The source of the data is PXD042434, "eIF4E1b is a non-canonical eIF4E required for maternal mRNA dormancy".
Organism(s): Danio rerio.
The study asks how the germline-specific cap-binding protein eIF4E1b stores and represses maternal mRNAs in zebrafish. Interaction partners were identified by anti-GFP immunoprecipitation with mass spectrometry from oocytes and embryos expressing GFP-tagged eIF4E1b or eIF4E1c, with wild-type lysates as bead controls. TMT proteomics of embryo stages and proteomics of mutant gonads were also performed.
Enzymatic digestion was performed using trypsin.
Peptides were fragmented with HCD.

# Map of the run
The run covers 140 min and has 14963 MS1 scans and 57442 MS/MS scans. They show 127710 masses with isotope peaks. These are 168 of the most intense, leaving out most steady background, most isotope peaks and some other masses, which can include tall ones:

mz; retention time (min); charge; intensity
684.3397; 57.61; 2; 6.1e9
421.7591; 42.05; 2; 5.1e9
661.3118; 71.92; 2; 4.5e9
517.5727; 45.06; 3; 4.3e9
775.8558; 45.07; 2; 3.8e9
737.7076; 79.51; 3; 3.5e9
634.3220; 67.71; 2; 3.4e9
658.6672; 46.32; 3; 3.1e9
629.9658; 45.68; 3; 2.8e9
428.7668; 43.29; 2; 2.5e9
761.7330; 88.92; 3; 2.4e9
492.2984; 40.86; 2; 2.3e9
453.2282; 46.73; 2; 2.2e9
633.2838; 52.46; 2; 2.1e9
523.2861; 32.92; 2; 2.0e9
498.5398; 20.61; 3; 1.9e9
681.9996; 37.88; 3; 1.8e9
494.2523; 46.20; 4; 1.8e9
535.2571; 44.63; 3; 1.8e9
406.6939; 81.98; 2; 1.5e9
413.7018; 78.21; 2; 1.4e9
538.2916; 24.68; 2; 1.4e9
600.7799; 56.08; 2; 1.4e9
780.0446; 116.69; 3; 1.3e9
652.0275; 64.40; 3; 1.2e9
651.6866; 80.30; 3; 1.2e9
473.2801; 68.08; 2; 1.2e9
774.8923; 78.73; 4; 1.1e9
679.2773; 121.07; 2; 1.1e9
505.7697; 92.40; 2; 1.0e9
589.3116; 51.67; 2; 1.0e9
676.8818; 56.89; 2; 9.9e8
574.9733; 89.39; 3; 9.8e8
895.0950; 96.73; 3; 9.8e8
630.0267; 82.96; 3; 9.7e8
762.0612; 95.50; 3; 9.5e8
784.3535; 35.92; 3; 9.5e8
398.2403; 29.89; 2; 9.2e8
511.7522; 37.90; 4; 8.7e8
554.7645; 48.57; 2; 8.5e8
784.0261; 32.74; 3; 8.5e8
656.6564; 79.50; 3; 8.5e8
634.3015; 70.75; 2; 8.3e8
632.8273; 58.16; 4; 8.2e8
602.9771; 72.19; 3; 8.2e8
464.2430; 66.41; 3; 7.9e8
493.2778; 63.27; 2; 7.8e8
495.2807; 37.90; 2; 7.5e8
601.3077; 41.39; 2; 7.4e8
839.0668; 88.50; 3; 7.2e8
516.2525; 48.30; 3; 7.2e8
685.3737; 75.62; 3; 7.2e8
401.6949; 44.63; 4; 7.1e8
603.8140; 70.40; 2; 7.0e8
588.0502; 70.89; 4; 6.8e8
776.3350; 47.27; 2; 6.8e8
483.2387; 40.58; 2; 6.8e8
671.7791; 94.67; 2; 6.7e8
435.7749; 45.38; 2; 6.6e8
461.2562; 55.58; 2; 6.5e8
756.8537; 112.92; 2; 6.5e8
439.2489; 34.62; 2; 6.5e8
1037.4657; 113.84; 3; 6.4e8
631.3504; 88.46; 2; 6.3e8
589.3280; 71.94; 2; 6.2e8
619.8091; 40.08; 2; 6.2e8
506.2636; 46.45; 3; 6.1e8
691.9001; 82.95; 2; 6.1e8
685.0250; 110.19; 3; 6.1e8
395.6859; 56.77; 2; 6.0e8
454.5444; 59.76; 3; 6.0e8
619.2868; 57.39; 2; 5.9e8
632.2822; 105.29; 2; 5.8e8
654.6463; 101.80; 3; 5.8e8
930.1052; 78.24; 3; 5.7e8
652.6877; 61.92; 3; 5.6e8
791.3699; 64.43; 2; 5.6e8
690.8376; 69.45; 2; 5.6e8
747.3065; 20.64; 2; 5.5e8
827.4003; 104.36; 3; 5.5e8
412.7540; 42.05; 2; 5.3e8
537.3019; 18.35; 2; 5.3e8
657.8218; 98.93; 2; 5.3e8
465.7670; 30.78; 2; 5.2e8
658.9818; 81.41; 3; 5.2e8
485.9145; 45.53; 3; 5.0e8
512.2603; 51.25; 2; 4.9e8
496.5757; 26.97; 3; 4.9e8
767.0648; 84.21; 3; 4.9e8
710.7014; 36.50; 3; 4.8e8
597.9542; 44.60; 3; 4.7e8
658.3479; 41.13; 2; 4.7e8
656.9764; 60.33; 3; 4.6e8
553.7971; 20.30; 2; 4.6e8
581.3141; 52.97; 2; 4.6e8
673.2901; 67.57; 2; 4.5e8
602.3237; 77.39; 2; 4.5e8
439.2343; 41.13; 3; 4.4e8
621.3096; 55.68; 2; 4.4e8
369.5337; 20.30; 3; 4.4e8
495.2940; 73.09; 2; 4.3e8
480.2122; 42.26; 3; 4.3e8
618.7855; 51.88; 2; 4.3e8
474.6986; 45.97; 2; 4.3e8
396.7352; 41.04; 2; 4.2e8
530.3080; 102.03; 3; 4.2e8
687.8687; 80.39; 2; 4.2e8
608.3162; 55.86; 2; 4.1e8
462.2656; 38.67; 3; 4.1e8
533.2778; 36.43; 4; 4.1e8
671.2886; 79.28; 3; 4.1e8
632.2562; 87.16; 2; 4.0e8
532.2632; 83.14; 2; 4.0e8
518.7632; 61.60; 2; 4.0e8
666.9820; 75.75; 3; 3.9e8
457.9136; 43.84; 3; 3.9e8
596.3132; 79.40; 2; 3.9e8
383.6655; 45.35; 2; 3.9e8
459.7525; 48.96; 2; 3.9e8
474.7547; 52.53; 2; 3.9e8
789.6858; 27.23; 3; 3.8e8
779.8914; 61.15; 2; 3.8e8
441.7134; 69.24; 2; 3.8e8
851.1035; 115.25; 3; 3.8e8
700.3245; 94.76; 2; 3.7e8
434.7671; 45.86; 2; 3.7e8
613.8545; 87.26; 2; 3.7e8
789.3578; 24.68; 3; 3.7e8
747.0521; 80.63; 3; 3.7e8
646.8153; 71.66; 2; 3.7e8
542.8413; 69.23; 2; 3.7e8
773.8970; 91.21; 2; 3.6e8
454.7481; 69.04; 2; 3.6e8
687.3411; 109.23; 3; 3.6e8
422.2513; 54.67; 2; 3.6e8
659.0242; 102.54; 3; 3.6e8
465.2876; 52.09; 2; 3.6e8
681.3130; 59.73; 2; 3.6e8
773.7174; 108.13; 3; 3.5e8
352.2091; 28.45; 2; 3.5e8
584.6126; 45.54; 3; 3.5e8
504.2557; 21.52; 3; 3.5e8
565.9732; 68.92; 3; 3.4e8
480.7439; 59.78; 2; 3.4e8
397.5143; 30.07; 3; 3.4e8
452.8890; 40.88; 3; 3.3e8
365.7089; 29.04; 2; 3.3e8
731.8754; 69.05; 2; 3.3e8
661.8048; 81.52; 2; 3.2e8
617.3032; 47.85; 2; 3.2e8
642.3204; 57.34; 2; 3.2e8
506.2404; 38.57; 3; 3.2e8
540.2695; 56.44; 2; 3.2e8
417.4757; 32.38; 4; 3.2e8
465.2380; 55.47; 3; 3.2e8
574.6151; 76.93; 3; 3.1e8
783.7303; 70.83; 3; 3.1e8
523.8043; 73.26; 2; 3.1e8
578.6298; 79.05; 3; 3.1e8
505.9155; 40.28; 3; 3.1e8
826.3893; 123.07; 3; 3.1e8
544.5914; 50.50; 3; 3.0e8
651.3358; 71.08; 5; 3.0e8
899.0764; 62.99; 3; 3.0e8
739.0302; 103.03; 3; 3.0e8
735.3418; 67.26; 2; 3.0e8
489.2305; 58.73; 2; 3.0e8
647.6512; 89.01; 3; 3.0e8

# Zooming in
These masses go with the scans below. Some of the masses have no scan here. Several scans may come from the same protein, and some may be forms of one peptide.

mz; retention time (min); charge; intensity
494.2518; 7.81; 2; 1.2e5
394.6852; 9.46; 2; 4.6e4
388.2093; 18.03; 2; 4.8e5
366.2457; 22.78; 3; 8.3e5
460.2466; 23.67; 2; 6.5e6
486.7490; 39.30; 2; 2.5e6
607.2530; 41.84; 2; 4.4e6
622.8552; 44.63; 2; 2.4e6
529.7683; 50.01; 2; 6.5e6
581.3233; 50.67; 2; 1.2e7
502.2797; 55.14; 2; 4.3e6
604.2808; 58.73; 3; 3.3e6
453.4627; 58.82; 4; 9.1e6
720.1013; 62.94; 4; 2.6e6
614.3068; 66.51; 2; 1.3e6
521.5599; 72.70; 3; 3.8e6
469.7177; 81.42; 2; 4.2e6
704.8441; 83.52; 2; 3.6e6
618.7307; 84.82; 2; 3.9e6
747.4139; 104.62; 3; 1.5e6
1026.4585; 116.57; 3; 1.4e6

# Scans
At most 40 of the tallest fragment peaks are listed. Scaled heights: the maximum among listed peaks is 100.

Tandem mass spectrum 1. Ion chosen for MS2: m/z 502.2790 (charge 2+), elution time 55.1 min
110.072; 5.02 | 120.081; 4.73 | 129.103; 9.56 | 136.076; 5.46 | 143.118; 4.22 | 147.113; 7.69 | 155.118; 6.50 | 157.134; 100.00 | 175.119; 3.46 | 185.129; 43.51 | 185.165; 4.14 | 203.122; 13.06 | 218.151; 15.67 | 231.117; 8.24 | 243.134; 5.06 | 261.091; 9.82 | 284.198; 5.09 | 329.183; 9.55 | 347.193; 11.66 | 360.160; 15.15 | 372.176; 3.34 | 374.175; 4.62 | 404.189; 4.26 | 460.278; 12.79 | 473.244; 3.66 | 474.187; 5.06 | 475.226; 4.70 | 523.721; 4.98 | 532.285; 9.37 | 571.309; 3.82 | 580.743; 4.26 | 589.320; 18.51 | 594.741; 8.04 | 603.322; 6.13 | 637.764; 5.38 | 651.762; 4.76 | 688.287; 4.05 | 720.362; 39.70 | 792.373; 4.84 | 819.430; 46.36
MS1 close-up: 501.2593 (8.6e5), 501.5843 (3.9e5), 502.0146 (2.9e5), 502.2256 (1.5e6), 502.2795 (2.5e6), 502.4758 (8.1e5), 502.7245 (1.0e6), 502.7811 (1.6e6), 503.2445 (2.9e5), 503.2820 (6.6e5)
Fragment matches: 147.11 [y1 +K]; 218.15 [y2 +A]; 347.19 [y3 +E]; 460.28 [y4 +I]; 589.32 [y5 +E]; 720.36 [y6 +M]; 819.43 [y7 +V]; 185.13 [b2 +AI]; 284.20 [b3 +V]; 129.10 [y1-H2O]; 329.18 [y3-H2O]; 571.31 [y5-H2O]; 157.13 [a2]; 203.12 [VM-CO internal]; 231.12 [VM internal]; 243.13 [EI internal]; 261.09 [ME internal]; 360.16 [VME internal]; 372.18 [EIE internal]; 374.18 [MEI internal]; 473.24 [IVME internal]
Assignment: AIVMEIEAK [high, 99%]
Source protein: Copine-3 (cpne1, A0A8M2BH47)

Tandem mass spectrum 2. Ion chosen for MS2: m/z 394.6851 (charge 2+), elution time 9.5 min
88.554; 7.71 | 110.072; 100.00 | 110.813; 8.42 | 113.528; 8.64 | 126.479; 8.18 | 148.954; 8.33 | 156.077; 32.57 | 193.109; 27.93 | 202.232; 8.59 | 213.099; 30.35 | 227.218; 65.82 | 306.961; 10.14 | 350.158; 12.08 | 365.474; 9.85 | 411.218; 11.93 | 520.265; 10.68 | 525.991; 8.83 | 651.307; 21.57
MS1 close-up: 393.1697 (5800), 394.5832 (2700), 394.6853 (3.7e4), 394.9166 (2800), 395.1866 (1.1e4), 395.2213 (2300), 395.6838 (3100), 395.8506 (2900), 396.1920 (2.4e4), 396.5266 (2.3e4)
Fragment matches: 156.08 [y1 +H]; 213.10 [y2 +G]; 350.16 [y3 +H]; 520.27 [y5 +GL]; 651.31 [y6 +M]; 110.07 [Imm-H]
Assignment: HMGLHGH [high, 99%]
Source protein: Isocitrate dehydrogenase [NAD] subunit, mitochondrial (idh3a, Q6NV33)

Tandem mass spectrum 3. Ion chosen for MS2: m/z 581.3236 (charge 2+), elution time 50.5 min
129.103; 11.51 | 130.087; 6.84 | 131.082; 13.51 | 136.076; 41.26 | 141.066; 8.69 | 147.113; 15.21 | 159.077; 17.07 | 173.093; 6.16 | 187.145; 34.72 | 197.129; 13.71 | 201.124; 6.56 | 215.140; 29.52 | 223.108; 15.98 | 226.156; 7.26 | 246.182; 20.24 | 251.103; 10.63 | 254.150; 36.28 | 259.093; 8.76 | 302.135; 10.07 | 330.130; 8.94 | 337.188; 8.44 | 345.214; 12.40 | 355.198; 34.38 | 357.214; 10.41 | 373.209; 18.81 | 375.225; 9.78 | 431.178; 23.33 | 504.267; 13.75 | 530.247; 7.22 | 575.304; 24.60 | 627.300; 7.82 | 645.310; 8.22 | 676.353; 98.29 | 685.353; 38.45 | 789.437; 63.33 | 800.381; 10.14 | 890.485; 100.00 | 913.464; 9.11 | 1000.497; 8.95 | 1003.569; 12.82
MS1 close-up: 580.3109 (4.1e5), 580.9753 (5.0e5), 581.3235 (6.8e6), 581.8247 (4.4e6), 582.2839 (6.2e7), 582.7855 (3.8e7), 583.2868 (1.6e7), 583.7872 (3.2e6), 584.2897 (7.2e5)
Fragment matches: 147.11 [y1 +K]; 246.18 [y2 +V]; 375.23 [y3 +E]; 504.27 [y4 +E]; 575.30 [y5 +A]; 676.35 [y6 +T]; 789.44 [y7 +I]; 890.49 [y8 +T]; 1003.57 [y9 +I]; 159.08 [b2 +GT]; 373.21 [b4 +IT]; 129.10 [y1-H2O]; 130.09 [y1-NH3]; 357.21 [y3-H2O]; 141.07 [b2-H2O]; 254.15 [b3-H2O]; 355.20 [b4-H2O]; 131.08 [a2]; 173.09 [TA internal]; 187.15 [TI-CO internal]; 197.13 [TI-H2O internal]; 215.14 [TI internal]; 259.09 [EE internal]; 302.14 [TAE internal]; 330.13 [AEE internal]; 431.18 [TAEE internal]
Assignment: GTITITAEEVK [high, 99%]
Source protein: Copine-3 (cpne1, A0A8M2BH47)
Probably mixed in: YSLDPENPTK (2+, m/z 582.28): 251.10 [b2]; 345.21 [y3]; 685.35 [y6]; 800.38 [y7]; 913.46 [y8]; 1000.50 [y9]

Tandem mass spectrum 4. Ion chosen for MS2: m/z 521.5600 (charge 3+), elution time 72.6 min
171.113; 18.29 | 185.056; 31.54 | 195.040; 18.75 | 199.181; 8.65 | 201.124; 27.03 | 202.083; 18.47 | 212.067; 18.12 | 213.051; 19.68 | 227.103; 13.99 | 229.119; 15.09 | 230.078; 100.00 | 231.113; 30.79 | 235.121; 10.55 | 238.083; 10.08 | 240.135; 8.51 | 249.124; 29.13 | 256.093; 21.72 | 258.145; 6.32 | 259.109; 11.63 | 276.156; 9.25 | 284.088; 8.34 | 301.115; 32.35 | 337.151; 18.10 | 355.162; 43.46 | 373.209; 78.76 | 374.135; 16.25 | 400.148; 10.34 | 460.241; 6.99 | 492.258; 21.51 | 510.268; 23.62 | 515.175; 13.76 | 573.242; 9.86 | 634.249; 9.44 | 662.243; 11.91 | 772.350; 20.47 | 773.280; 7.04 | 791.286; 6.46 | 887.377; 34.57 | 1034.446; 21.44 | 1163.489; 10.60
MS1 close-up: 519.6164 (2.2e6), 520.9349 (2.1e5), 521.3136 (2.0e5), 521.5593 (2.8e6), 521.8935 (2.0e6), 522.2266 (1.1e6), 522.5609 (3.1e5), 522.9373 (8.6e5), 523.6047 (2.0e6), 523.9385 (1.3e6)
Fragment matches: 276.16 [y2 +EK]; 373.21 [y3 +P]; 510.27 [y4 +H]; 772.35 [y6 +C[+45.9877]I]; 887.38 [y7 +D]; 1034.45 [y8 +F]; 1163.49 [y9 +E]; 230.08 [b2 +DN]; 301.12 [b3 +A]; 258.15 [y2-H2O]; 492.26 [y4-H2O]; 573.24 [y9-H2O^2+]; 212.07 [b2-H2O]; 213.05 [b2-NH3]; 284.09 [b3-NH3]; 202.08 [a2]; 171.11 [AV internal]; 201.12 [VE-CO internal]; 227.10 [PE internal]; 229.12 [VE internal]; 235.12 [HP internal]; 400.15 [C[+45.9877]IH internal]; 515.18 [DC[+45.9877]IH internal]
Assignment: DNAVEFDC[+45.9877]IHPEK [fairly high, 90%]
Source protein: a variant or close relative of Copine-3 (cpne1, A0A8M2BH47)

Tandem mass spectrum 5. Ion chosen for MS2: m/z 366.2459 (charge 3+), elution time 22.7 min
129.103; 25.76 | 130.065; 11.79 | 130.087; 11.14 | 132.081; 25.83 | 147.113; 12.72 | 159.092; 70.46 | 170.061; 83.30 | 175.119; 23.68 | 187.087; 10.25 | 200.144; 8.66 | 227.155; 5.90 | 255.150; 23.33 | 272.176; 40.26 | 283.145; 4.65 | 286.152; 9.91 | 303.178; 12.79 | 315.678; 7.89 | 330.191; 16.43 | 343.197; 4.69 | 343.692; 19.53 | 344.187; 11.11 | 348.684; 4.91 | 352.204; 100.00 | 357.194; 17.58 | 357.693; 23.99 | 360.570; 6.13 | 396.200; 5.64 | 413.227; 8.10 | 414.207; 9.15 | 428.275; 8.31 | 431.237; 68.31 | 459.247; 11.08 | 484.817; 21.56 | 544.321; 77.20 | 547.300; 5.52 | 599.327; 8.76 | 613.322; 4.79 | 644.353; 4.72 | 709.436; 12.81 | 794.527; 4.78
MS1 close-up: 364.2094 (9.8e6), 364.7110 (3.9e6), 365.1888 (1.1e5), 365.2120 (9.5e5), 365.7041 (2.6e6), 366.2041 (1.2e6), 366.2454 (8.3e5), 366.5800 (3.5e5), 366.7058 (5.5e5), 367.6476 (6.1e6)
Fragment matches: 147.11 [y1 +K]; 428.28 [y7^2+]; 484.82 [y8^2+ +L]; 129.10 [y1-H2O]; 130.09 [y1-NH3]; 360.57 [p-NH3^3+]
Assignment: KLTRPLQLK [fairly high, 90%]
Source protein: Copine-3 (cpne1, A0A8M2BH47)

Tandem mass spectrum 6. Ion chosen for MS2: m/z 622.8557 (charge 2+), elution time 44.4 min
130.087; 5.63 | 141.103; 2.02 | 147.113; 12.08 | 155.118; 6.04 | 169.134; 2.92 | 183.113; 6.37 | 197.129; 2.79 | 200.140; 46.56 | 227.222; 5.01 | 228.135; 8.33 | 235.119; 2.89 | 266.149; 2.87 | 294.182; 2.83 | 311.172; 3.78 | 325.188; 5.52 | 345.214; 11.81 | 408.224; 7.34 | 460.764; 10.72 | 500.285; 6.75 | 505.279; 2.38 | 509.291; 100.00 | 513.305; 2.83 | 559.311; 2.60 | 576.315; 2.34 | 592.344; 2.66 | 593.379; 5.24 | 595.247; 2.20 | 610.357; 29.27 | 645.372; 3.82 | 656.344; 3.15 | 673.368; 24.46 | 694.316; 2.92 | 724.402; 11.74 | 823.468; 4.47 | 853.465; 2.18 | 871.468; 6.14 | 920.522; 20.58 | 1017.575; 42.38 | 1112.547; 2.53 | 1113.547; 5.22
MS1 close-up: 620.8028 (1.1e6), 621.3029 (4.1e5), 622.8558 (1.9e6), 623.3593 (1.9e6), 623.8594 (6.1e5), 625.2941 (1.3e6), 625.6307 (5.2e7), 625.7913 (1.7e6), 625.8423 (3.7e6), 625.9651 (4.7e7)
Fragment matches: 147.11 [y1 +K]; 345.21 [y3 +PT]; 513.31 [y5 +PA]; 610.36 [y6 +P]; 724.40 [y7 +N]; 823.47 [y8 +V]; 920.52 [y9 +P]; 460.76 [y9^2+]; 1017.58 [y10 +P]; 509.29 [y10^2+]; 228.14 [b2 +NL]; 325.19 [b3 +P]; 130.09 [y1-NH3]; 592.34 [y6-H2O]; 500.29 [y10-H2O^2+]; 200.14 [a2]; 169.13 [PV-CO internal]; 197.13 [PV internal]; 266.15 [PPA internal]; 294.18 [PPV internal]; 311.17 [PVN internal]; 408.22 [PPVN internal]; 505.28 [PPVNP internal]; 576.32 [PVNPPA internal]
Assignment: NLPPVNPPAPTK [high, 99%]
Source protein: Copine-3 (cpne1, A0A8M2BH47)

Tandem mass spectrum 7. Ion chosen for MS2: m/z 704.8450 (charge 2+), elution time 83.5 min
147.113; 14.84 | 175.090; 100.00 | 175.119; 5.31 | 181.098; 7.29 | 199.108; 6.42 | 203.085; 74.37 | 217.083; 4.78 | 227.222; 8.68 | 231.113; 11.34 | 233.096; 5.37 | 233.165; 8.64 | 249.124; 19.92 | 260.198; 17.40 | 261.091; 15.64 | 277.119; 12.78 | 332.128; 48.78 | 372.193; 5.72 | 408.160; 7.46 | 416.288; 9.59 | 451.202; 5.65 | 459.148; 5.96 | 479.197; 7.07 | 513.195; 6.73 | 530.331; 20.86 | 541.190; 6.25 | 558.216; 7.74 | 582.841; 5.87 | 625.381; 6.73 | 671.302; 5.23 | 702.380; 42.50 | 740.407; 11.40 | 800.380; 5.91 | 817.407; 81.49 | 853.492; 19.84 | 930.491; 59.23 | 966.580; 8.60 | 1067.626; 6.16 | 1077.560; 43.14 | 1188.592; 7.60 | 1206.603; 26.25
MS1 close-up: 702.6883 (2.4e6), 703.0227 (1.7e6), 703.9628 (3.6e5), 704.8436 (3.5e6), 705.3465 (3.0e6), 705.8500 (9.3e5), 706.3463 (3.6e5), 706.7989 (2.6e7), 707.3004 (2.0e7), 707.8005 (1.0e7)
Fragment matches: 147.11 [y1 +K]; 260.20 [y2 +L]; 416.29 [y4 +GV]; 530.33 [y5 +N]; 702.38 [y7 +GD]; 817.41 [y8 +D]; 930.49 [y9 +L]; 1077.56 [y10 +F]; 1206.60 [y11 +E]; 203.09 [b2 +AM]; 332.13 [b3 +E]; 479.20 [b4 +F]; 800.38 [y8-NH3]; 1188.59 [y11-H2O]; 175.09 [a2]; 451.20 [a4]; 233.10 [ME-CO internal]; 249.12 [EF-CO internal]; 261.09 [ME internal]; 277.12 [EF internal]; 408.16 [MEF internal]
Assignment: AMEFLDGDNGVLK [high, 99%]
Source protein: Copine-3 (cpne1, A0A8M2BH47)

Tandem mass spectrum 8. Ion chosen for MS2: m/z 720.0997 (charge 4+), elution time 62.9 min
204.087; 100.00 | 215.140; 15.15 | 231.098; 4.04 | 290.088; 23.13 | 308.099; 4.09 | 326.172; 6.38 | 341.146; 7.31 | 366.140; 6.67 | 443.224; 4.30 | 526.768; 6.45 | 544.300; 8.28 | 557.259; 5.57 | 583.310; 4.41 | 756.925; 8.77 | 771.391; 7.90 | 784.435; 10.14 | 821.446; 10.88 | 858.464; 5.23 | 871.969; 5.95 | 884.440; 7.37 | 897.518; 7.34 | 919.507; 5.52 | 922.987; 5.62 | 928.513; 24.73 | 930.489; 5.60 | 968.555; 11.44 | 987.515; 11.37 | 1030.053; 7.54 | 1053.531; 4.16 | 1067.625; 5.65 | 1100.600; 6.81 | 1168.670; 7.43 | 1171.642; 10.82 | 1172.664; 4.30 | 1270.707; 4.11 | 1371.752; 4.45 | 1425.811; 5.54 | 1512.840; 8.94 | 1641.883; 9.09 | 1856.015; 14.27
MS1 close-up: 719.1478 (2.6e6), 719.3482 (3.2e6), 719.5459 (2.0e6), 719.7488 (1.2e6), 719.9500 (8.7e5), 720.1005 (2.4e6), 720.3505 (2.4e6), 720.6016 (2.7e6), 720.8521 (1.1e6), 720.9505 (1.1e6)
Fragment matches: no ion series assigned
Assignment: unknown

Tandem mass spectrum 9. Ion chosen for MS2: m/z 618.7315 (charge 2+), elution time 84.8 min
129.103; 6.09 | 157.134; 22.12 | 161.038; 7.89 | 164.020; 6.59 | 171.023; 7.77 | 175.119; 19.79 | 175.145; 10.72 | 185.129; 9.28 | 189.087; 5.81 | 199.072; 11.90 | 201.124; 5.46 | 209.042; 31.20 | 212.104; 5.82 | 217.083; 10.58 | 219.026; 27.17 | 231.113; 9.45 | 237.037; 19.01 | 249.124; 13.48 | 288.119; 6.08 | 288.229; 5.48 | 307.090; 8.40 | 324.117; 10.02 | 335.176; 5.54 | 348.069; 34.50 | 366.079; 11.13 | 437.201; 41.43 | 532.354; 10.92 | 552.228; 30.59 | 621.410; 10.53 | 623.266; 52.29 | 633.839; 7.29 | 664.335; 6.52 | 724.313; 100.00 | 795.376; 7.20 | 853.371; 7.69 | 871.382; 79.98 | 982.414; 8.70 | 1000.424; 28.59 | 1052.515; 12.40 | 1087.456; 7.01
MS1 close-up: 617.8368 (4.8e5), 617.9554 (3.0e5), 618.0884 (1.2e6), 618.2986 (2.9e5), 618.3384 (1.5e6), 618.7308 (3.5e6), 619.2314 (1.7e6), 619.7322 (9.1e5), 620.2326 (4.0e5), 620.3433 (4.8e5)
Fragment matches: 175.12 [y1 +R]; 324.12 [y2 +C[+45.9877]]; 437.20 [y3 +I]; 552.23 [y4 +D]; 623.27 [y5 +A]; 724.31 [y6 +T]; 871.38 [y7 +F]; 1000.42 [y8 +E]; 1087.46 [y9 +S]; 237.04 [b2 +C[+45.9877]S]; 366.08 [b3 +E]; 307.09 [y2-NH3]; 853.37 [y7-H2O]; 982.41 [y8-H2O]; 219.03 [b2-H2O]; 348.07 [b3-H2O]; 209.04 [a2]; 189.09 [SE-CO internal]; 199.07 [SE-H2O internal]; 217.08 [SE internal]; 231.11 [FT-H2O internal]; 249.12 [FT internal]; 288.12 [TAD internal]
Assignment: C[+45.9877]SEFTADIC[+45.9877]R [fairly high, 90%]
Source protein: Isocitrate dehydrogenase [NAD] subunit, mitochondrial (idh3a, Q6NV33)

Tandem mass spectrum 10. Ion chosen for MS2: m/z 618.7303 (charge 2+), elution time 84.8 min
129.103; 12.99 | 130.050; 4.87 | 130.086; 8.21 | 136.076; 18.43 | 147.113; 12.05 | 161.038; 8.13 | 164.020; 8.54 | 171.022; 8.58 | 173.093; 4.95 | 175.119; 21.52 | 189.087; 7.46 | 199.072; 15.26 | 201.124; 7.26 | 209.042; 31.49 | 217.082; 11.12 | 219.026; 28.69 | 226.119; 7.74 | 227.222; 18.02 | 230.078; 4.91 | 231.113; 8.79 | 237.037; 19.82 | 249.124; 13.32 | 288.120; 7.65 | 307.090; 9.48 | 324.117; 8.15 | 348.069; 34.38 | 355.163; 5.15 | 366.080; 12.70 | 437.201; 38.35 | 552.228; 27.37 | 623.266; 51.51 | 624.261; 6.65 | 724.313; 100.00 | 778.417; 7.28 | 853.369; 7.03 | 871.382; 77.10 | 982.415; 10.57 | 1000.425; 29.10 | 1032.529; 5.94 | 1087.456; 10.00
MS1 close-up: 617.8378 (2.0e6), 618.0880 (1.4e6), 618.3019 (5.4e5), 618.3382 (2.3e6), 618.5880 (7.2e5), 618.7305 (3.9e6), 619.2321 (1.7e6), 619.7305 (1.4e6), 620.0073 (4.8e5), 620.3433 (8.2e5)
The same precursor as scan 9 and at about the same time. Shared peaks include scan 9's y2, y3, y4, y5, y6, y7, y8 and y9.
Fragment matches: 175.12 [y1 +R]; 324.12 [y2 +C[+45.9877]]; 437.20 [y3 +I]; 552.23 [y4 +D]; 623.27 [y5 +A]; 724.31 [y6 +T]; 871.38 [y7 +F]; 1000.43 [y8 +E]; 1087.46 [y9 +S]; 237.04 [b2 +C[+45.9877]S]; 366.08 [b3 +E]; 307.09 [y2-NH3]; 853.37 [y7-H2O]; 982.42 [y8-H2O]; 219.03 [b2-H2O]; 348.07 [b3-H2O]; 209.04 [a2]; 173.09 [TA internal]; 189.09 [SE-CO internal]; 199.07 [SE-H2O internal]; 217.08 [SE internal]; 231.11 [FT-H2O internal]; 249.12 [FT internal]; 288.12 [TAD internal]
Assignment: C[+45.9877]SEFTADIC[+45.9877]R [fairly high, 90%]
Source protein: Isocitrate dehydrogenase [NAD] subunit, mitochondrial (idh3a, Q6NV33)

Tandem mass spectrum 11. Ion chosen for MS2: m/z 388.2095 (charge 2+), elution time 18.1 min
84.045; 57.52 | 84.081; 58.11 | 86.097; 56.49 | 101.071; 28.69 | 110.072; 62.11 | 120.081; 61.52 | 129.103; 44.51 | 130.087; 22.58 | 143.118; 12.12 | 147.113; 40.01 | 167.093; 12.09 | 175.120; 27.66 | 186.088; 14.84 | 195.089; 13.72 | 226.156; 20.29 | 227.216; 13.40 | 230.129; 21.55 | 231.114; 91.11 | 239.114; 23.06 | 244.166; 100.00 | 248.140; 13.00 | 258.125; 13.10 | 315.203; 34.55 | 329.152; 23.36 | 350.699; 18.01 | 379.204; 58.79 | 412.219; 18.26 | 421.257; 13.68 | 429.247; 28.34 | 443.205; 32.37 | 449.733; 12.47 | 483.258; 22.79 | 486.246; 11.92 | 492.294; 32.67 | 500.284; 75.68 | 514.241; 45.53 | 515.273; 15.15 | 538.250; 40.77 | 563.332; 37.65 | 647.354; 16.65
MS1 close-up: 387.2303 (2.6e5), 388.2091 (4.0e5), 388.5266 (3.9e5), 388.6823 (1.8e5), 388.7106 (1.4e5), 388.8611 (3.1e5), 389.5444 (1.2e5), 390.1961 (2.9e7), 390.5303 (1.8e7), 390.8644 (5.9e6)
Fragment matches: 147.11 [y1 +K]; 244.17 [y2 +P]; 315.20 [y3 +A]; 429.25 [y4 +N]; 500.28 [y5 +A]; 647.35 [y6 +F]; 129.10 [y1-H2O]; 130.09 [y1-NH3]; 226.16 [y2-H2O]; 412.22 [y4-NH3]; 483.26 [y5-NH3]; 258.13 [b2-H2O]; 443.21 [b4-H2O]; 514.24 [b5-H2O]; 101.07 [a1]; 248.14 [a2]; 379.20 [p-H2O^2+]; 186.09 [AN internal]; 84.05 [Imm-Q-NH3]; 84.08 [Imm-K-NH3]; 120.08 [Imm-F]
Assignment: QFANAPK [high, 99%]
Source protein: Copine-3 (cpne1, A0A8M2BH47)

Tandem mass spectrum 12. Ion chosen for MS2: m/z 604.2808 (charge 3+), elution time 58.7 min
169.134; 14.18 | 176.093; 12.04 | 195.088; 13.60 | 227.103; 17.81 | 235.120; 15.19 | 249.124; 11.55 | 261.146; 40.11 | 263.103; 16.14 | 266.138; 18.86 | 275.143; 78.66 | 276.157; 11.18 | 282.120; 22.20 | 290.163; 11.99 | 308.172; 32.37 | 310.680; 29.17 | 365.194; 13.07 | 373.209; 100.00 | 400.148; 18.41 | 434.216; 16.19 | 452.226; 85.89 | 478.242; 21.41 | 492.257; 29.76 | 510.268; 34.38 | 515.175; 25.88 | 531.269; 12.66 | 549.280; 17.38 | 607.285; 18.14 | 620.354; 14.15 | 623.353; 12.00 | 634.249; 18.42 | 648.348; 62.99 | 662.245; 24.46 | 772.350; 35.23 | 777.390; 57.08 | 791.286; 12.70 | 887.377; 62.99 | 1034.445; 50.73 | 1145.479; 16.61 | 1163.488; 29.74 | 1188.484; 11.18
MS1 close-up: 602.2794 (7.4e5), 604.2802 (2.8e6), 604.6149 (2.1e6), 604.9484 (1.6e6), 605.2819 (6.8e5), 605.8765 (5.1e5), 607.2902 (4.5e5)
Fragment matches: 276.16 [y2 +EK]; 373.21 [y3 +P]; 510.27 [y4 +H]; 623.35 [y5 +I]; 772.35 [y6 +C[+45.9877]]; 887.38 [y7 +D]; 1034.45 [y8 +F]; 1163.49 [y9 +E]; 308.17 [b3 +AVH]; 365.19 [b4 +G]; 452.23 [b5 +S]; 549.28 [b6 +P]; 275.14 [b6^2+]; 648.35 [b7 +V]; 777.39 [b8 +E]; 1188.48 [b11 +FDC[+45.9877]]; 492.26 [y4-H2O]; 1145.48 [y9-H2O]; 290.16 [b3-H2O]; 434.22 [b5-H2O]; 531.27 [b6-H2O]; 266.14 [b6-H2O^2+]; 620.35 [a7]; 195.09 [HG internal]; 227.10 [PE internal]; 235.12 [HP internal]; 263.10 [FD internal]; 282.12 [HGS internal]; 400.15 [C[+45.9877]IH internal]; 515.18 [DC[+45.9877]IH internal]
Assignment: AVHGSPVEFDC[+45.9877]IHPEK [fairly high, 90%]
Source protein: Copine-3 (cpne1, A0A8M2BH47)

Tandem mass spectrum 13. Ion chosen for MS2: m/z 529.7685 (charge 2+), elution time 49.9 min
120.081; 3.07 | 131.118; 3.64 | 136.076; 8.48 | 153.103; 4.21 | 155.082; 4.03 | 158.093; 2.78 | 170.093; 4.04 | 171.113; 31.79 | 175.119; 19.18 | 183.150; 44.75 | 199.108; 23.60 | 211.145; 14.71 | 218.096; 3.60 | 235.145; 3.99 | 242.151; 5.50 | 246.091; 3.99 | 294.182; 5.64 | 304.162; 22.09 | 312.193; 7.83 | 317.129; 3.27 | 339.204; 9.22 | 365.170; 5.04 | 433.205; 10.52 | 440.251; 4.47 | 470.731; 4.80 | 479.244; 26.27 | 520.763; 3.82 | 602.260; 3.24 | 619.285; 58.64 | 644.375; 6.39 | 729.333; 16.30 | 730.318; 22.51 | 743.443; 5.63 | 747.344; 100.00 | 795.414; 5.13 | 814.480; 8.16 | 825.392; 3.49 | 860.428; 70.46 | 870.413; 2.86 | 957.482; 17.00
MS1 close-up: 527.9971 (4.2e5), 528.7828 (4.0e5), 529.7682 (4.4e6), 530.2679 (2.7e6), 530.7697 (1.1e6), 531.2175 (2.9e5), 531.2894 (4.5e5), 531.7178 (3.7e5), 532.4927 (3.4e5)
Fragment matches: 175.12 [y1 +R]; 304.16 [y2 +E]; 433.21 [y3 +E]; 619.29 [y4 +W]; 747.34 [y5 +Q]; 860.43 [y6 +I]; 957.48 [y7 +P]; 479.24 [y7^2+]; 199.11 [b2 +TP]; 312.19 [b3 +I]; 440.25 [b4 +Q]; 158.09 [y1-NH3]; 602.26 [y4-NH3]; 729.33 [y5-H2O]; 730.32 [y5-NH3]; 365.17 [y5-H2O^2+]; 470.73 [y7-NH3^2+]; 294.18 [b3-H2O]; 171.11 [a2]; 520.76 [p-H2O^2+]; 183.15 [PI-CO internal]; 211.15 [PI internal]; 242.15 [IQ internal]; 339.20 [PIQ internal]
Assignment: TPIQWEER [high, 99%]
Source protein: Isocitrate dehydrogenase [NAD] subunit, mitochondrial (idh3a, Q6NV33)

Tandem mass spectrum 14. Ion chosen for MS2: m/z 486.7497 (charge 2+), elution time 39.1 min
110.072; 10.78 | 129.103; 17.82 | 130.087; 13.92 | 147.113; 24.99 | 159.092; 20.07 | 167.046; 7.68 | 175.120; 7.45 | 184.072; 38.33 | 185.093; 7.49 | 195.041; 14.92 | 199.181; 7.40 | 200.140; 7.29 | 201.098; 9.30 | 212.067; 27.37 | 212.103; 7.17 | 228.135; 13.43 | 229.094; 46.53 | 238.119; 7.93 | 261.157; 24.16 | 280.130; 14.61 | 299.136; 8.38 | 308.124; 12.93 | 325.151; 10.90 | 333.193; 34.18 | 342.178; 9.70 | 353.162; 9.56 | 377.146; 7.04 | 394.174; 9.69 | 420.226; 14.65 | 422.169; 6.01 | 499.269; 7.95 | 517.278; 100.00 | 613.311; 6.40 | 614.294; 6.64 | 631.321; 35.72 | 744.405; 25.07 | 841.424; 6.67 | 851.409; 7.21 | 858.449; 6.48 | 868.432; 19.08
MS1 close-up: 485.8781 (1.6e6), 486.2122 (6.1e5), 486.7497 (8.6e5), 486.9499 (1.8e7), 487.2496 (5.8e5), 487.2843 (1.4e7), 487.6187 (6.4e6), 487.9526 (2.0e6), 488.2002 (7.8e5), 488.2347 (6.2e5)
Fragment matches: 147.11 [y1 +K]; 333.19 [y2 +W]; 420.23 [y3 +S]; 517.28 [y4 +P]; 631.32 [y5 +N]; 744.41 [y6 +L]; 858.45 [y7 +N]; 229.09 [b2 +NN]; 342.18 [b3 +L]; 129.10 [y1-H2O]; 130.09 [y1-NH3]; 499.27 [y4-H2O]; 613.31 [y5-H2O]; 614.29 [y5-NH3]; 841.42 [y7-NH3]; 212.07 [b2-NH3]; 325.15 [b3-NH3]; 201.10 [a2]; 185.09 [PS internal]; 200.14 [NL-CO internal]; 212.10 [NP internal]; 228.14 [NL internal]; 299.14 [NPS internal]; 159.09 [Imm-W]
Assignment: NNLNPSWK [high, 99%]
Source protein: Copine-3 (cpne1, A0A8M2BH47)

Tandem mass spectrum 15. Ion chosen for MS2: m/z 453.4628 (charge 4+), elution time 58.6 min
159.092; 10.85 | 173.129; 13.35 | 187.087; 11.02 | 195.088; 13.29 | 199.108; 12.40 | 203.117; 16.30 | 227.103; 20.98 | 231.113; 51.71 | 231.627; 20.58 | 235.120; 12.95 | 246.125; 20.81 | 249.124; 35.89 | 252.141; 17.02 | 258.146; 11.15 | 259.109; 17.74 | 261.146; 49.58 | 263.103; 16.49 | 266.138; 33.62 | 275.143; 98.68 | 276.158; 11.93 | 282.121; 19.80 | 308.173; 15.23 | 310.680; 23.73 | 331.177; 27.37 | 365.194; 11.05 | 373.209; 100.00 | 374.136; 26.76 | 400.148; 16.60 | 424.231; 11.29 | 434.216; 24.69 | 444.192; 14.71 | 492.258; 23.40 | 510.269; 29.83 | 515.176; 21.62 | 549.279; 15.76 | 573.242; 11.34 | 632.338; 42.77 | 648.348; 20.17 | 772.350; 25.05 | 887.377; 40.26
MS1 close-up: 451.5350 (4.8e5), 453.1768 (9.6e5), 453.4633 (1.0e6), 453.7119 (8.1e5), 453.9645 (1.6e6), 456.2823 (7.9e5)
The same neutral mass as scan 12, at another charge and at about the same time. Shared peaks include that scan's b6, b6^2+, b7, y2, y3, y4, y6 and y7.
Fragment matches: 276.16 [y2 +EK]; 373.21 [y3 +P]; 510.27 [y4 +H]; 772.35 [y6 +C[+45.9877]I]; 887.38 [y7 +D]; 444.19 [y7^2+]; 308.17 [b3 +AVH]; 365.19 [b4 +G]; 549.28 [b6 +SP]; 275.14 [b6^2+]; 648.35 [b7 +V]; 258.15 [y2-H2O]; 492.26 [y4-H2O]; 573.24 [y9-H2O^2+]; 434.22 [b5-H2O]; 266.14 [b6-H2O^2+]; 195.09 [HG internal]; 199.11 [PE-CO internal]; 227.10 [PE internal]; 235.12 [HP internal]; 263.10 [FD internal]; 282.12 [HGS internal]; 400.15 [C[+45.9877]IH internal]; 515.18 [DC[+45.9877]IH internal]
Assignment: AVHGSPVEFDC[+45.9877]IHPEK [fairly high, 90%]
Source protein: Copine-3 (cpne1, A0A8M2BH47)

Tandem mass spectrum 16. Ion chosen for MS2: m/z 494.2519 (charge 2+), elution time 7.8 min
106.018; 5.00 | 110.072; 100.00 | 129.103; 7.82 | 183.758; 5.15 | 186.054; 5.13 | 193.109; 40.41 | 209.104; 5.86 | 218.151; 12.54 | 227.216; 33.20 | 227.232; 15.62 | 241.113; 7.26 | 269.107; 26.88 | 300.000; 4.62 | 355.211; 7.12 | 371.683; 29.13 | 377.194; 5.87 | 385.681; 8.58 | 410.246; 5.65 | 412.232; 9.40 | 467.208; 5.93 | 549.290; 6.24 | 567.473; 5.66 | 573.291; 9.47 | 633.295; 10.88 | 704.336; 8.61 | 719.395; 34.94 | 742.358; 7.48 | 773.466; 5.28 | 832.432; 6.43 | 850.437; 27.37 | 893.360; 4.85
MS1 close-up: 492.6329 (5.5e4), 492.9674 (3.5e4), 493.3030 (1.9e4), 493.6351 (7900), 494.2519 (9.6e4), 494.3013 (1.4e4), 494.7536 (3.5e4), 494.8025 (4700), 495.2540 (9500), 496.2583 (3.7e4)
Compared with scan 2, the neutral mass is about 199.13 Da heavier. Shifted by that mass: scan 2's y1 to 355.21 (y3 here), y2 to 412.23 (y4 here), y3 to 549.29 (y5 here), y5 to 719.40 (y7 here), y6 to 850.44 (y8 here).
Fragment matches: 218.15 [y2 +AK]; 355.21 [y3 +H]; 412.23 [y4 +G]; 549.29 [y5 +H]; 719.40 [y7 +GL]; 850.44 [y8 +M]; 269.11 [b2 +HM]; 633.30 [b6]; 385.68 [b7^2+ +H]; 129.10 [y1-H2O]; 241.11 [a2]; 209.10 [HA internal]; 110.07 [Imm-H]
Assignment: HMGLHGHAK [high, 99%]
Source protein: Isocitrate dehydrogenase [NAD] subunit, mitochondrial (idh3a, Q6NV33)

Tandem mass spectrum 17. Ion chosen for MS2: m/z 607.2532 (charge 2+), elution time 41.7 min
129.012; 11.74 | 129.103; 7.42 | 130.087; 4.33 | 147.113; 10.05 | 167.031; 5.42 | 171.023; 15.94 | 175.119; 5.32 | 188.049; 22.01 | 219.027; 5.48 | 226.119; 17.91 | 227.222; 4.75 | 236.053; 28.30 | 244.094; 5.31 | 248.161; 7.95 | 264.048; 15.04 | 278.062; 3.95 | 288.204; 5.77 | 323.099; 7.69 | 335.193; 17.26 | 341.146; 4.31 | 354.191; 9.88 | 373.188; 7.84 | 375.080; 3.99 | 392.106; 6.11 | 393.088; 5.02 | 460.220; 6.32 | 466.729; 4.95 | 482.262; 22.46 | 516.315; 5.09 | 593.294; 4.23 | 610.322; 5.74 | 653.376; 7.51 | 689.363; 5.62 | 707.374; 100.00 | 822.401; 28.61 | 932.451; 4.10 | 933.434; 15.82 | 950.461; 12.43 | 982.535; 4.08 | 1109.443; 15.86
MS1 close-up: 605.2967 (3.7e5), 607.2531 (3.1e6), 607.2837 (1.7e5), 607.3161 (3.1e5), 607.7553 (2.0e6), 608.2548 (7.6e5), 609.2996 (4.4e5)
Fragment matches: 147.11 [y1 +K]; 248.16 [y2 +T]; 335.19 [y3 +S]; 482.26 [y4 +F]; 610.32 [y5 +Q]; 707.37 [y6 +P]; 354.19 [y6^2+]; 822.40 [y7 +D]; 950.46 [y8 +Q]; 264.05 [b2 +NC[+45.9877]]; 392.11 [b3 +Q]; 129.10 [y1-H2O]; 130.09 [y1-NH3]; 593.29 [y5-NH3]; 689.36 [y6-H2O]; 932.45 [y8-H2O]; 933.43 [y8-NH3]; 466.73 [y8-H2O^2+]; 375.08 [b3-NH3]; 236.05 [a2]; 226.12 [PQ internal]; 244.09 [QD internal]; 278.06 [C[+45.9877]Q internal]; 341.15 [QDP internal]; 373.19 [PQF internal]; 393.09 [C[+45.9877]QD internal]; 460.22 [PQFS internal]
Assignment: NC[+45.9877]QDPQFSTK [fairly high, 90%]
Source protein: Copine-3 (cpne1, A0A8M2BH47)

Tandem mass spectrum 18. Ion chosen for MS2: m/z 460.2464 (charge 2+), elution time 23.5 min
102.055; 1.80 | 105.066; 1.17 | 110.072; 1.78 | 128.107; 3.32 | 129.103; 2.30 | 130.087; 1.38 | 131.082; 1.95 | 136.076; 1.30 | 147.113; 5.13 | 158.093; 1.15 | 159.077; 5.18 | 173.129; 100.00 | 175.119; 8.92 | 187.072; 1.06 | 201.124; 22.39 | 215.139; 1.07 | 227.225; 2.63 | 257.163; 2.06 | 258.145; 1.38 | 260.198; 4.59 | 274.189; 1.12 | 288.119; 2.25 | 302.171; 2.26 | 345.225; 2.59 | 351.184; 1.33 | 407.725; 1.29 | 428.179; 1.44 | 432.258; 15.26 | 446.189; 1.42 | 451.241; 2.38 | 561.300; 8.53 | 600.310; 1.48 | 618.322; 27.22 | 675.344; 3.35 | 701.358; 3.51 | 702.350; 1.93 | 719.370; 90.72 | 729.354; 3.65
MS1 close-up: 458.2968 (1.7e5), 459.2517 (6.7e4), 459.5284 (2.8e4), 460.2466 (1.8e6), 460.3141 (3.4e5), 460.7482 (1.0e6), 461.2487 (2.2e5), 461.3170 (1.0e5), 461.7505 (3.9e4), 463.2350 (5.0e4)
Fragment matches: 175.12 [y1 +R]; 274.19 [y2 +V]; 345.23 [y3 +A]; 432.26 [y4 +S]; 561.30 [y5 +E]; 618.32 [y6 +G]; 719.37 [y7 +T]; 201.12 [b2 +SI]; 302.17 [b3 +T]; 158.09 [y1-NH3]; 257.16 [y2-NH3]; 600.31 [y6-H2O]; 701.36 [y7-H2O]; 702.35 [y7-NH3]; 351.18 [y7-H2O^2+]; 407.73 [y8-H2O^2+]; 173.13 [a2]; 451.24 [p-H2O^2+]; 131.08 [TG-CO internal]; 159.08 [TG internal]; 187.07 [GE internal]; 215.14 [IT internal]; 258.15 [SAV internal]; 288.12 [TGE internal]; 102.06 [Imm-E]
Assignment: SITGESAVR [high, 99%]
Source protein: Copine-3 (cpne1, A0A8M2BH47)

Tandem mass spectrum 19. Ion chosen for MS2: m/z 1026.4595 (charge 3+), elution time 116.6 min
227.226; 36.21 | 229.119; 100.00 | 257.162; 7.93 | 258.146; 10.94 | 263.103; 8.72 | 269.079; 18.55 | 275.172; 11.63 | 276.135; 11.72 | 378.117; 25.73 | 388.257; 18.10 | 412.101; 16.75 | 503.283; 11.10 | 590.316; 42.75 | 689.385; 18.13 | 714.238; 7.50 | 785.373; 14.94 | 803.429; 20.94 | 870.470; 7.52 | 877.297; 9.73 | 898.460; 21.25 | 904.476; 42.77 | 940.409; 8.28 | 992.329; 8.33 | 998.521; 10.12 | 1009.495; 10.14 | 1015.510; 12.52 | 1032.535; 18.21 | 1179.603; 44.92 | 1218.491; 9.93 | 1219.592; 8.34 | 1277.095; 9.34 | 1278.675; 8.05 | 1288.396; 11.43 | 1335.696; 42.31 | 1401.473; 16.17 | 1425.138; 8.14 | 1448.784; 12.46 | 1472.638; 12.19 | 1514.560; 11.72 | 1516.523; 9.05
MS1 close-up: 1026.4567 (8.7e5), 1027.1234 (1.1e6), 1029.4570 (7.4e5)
Fragment matches: 275.17 [y2 +QK]; 388.26 [y3 +L]; 503.28 [y4 +D]; 590.32 [y5 +S]; 689.39 [y6 +V]; 803.43 [y7 +N]; 904.48 [y8 +T]; 1032.54 [y9 +Q]; 1179.60 [y10 +F]; 1278.68 [y11 +V]; 1335.70 [y12 +G]; 1448.78 [y13 +I]; 1219.59 [y22^2+]; 1277.10 [y23^2+ +D]; 1425.14 [y25^2+ +C[+45.9877]F]; 229.12 [b2 +VE]; 378.12 [b3 +C[+45.9877]]; 1401.47 [b12]; 257.16 [y2-H2O]; 258.15 [y2-NH3]; 1015.51 [y9-NH3]; 263.10 [FD internal]; 276.14 [FQ internal]; 412.10 [C[+45.9877]FD internal]
Assignment: VEC[+45.9877]FDYDSDGSHDLIGVFQTNVSDLQK [fairly high, 90%]
Source protein: Copine-3 (cpne1, A0A8M2BH47)

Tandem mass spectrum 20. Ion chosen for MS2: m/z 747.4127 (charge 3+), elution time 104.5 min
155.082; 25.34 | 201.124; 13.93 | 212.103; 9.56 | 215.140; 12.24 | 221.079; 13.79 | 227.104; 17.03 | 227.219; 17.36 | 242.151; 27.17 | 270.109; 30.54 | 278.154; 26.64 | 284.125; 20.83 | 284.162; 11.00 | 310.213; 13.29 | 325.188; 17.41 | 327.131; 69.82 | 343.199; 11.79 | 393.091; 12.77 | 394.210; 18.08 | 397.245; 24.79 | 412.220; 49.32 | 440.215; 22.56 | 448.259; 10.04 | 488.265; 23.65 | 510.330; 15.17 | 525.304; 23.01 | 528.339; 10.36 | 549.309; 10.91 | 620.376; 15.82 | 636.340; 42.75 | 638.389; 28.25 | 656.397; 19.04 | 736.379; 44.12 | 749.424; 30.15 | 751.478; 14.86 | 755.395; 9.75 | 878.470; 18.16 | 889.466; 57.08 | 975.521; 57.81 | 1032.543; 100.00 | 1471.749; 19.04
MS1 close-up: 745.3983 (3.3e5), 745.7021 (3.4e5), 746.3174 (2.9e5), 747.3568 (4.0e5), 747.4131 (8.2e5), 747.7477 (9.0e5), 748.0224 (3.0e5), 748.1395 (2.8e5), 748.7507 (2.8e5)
Fragment matches: 278.15 [y2 +MK]; 448.26 [y4 +AV]; 549.31 [y5 +T]; 636.34 [y6 +S]; 749.42 [y7 +I]; 878.47 [y8 +E]; 975.52 [y9 +P]; 488.27 [y9^2+]; 1032.54 [y10 +G]; 1471.75 [y15]; 736.38 [y15^2+]; 242.15 [b2 +IQ]; 343.20 [b3 +T]; 656.40 [b6 +VTL]; 325.19 [b3-H2O]; 525.30 [b5-H2O]; 638.39 [b6-H2O]; 751.48 [b7-H2O]; 155.08 [PG internal]; 201.12 [TV internal]; 215.14 [TL internal]; 227.10 [PE internal]; 270.11 [PGD internal]; 284.13 [GPE internal]; 327.13 [PGDG internal]; 440.22 [PGDGI internal]
Assignment: IQTVTLIPGDGIGPEISTAVMK [high, 99%]
Source protein: Isocitrate dehydrogenase [NAD] subunit, mitochondrial (idh3a, Q6NV33)

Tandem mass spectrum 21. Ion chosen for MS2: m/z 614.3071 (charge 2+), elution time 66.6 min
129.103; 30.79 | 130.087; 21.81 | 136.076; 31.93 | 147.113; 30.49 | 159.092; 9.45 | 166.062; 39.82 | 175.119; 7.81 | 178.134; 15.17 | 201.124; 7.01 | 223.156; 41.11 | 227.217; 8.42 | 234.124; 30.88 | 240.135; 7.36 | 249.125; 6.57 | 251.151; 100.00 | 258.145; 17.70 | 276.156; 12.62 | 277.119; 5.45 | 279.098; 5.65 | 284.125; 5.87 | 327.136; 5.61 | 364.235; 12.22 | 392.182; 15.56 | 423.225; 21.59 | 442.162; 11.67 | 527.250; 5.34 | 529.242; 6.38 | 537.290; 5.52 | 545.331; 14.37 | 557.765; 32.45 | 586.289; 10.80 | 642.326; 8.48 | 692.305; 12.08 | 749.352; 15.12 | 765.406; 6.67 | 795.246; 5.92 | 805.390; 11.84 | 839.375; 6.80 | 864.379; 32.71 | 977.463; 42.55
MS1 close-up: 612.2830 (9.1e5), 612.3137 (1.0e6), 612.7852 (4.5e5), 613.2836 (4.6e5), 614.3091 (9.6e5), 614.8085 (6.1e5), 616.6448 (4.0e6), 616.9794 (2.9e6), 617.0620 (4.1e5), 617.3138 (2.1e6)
Fragment matches: 147.11 [y1 +K]; 276.16 [y2 +E]; 423.23 [y3 +F]; 586.29 [y4 +Y]; 749.35 [y5 +Y]; 864.38 [y6 +D]; 977.46 [y7 +I]; 557.77 [y8^2+ +H]; 251.15 [b2 +LH]; 364.24 [b3 +I]; 240.14 [b4^2+ +D]; 642.33 [b5 +Y]; 805.39 [b6 +Y]; 129.10 [y1-H2O]; 130.09 [y1-NH3]; 258.15 [y2-H2O]; 223.16 [a2]; 249.13 [FE-CO internal]; 277.12 [FE internal]; 279.10 [DY internal]; 327.14 [YY internal]; 392.18 [IDY internal]; 442.16 [DYY internal]; 529.24 [HIDY internal]; 136.08 [Imm-Y]
Assignment: LHIDYYFEK [high, 99%]
Source protein: Copine-3 (cpne1, A0A8M2BH47)

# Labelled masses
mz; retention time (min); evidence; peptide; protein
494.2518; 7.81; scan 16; HMGLHGHAK; idh3a
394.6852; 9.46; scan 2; HMGLHGH; idh3a
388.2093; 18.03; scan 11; QFANAPK; cpne1
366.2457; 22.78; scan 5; KLTRPLQLK; cpne1
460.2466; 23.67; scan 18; SITGESAVR; cpne1
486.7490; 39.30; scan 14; NNLNPSWK; cpne1
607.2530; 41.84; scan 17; NC[+45.9877]QDPQFSTK; cpne1
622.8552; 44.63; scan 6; NLPPVNPPAPTK; cpne1
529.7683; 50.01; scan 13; TPIQWEER; idh3a
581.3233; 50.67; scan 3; GTITITAEEVK; cpne1
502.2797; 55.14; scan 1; AIVMEIEAK; cpne1
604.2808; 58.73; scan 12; AVHGSPVEFDC[+45.9877]IHPEK; cpne1
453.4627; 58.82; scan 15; AVHGSPVEFDC[+45.9877]IHPEK; cpne1
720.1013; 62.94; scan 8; no label; -
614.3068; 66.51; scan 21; LHIDYYFEK; cpne1
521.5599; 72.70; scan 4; DNAVEFDC[+45.9877]IHPEK; a variant or close relative of cpne1
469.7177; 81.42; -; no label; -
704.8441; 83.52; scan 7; AMEFLDGDNGVLK; cpne1
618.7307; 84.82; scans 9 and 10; C[+45.9877]SEFTADIC[+45.9877]R; idh3a
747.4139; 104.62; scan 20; IQTVTLIPGDGIGPEISTAVMK; idh3a
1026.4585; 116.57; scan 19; VEC[+45.9877]FDYDSDGSHDLIGVFQTNVSDLQK; cpne1

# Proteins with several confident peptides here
- Scans 1, 3, 4, 5, 6, 7, 11, 12, 14, 15, 17, 18, 19 and 21: 13 peptides of Copine-3 (cpne1, A0A8M2BH47) or of its close relatives.
- Scans 2, 9, 10, 13, 16 and 20: 5 peptides of Isocitrate dehydrogenase [NAD] subunit, mitochondrial (idh3a, Q6NV33). These scans cover residues 30-51, 58-65, 316-324 and 350-359 of its 365 residues.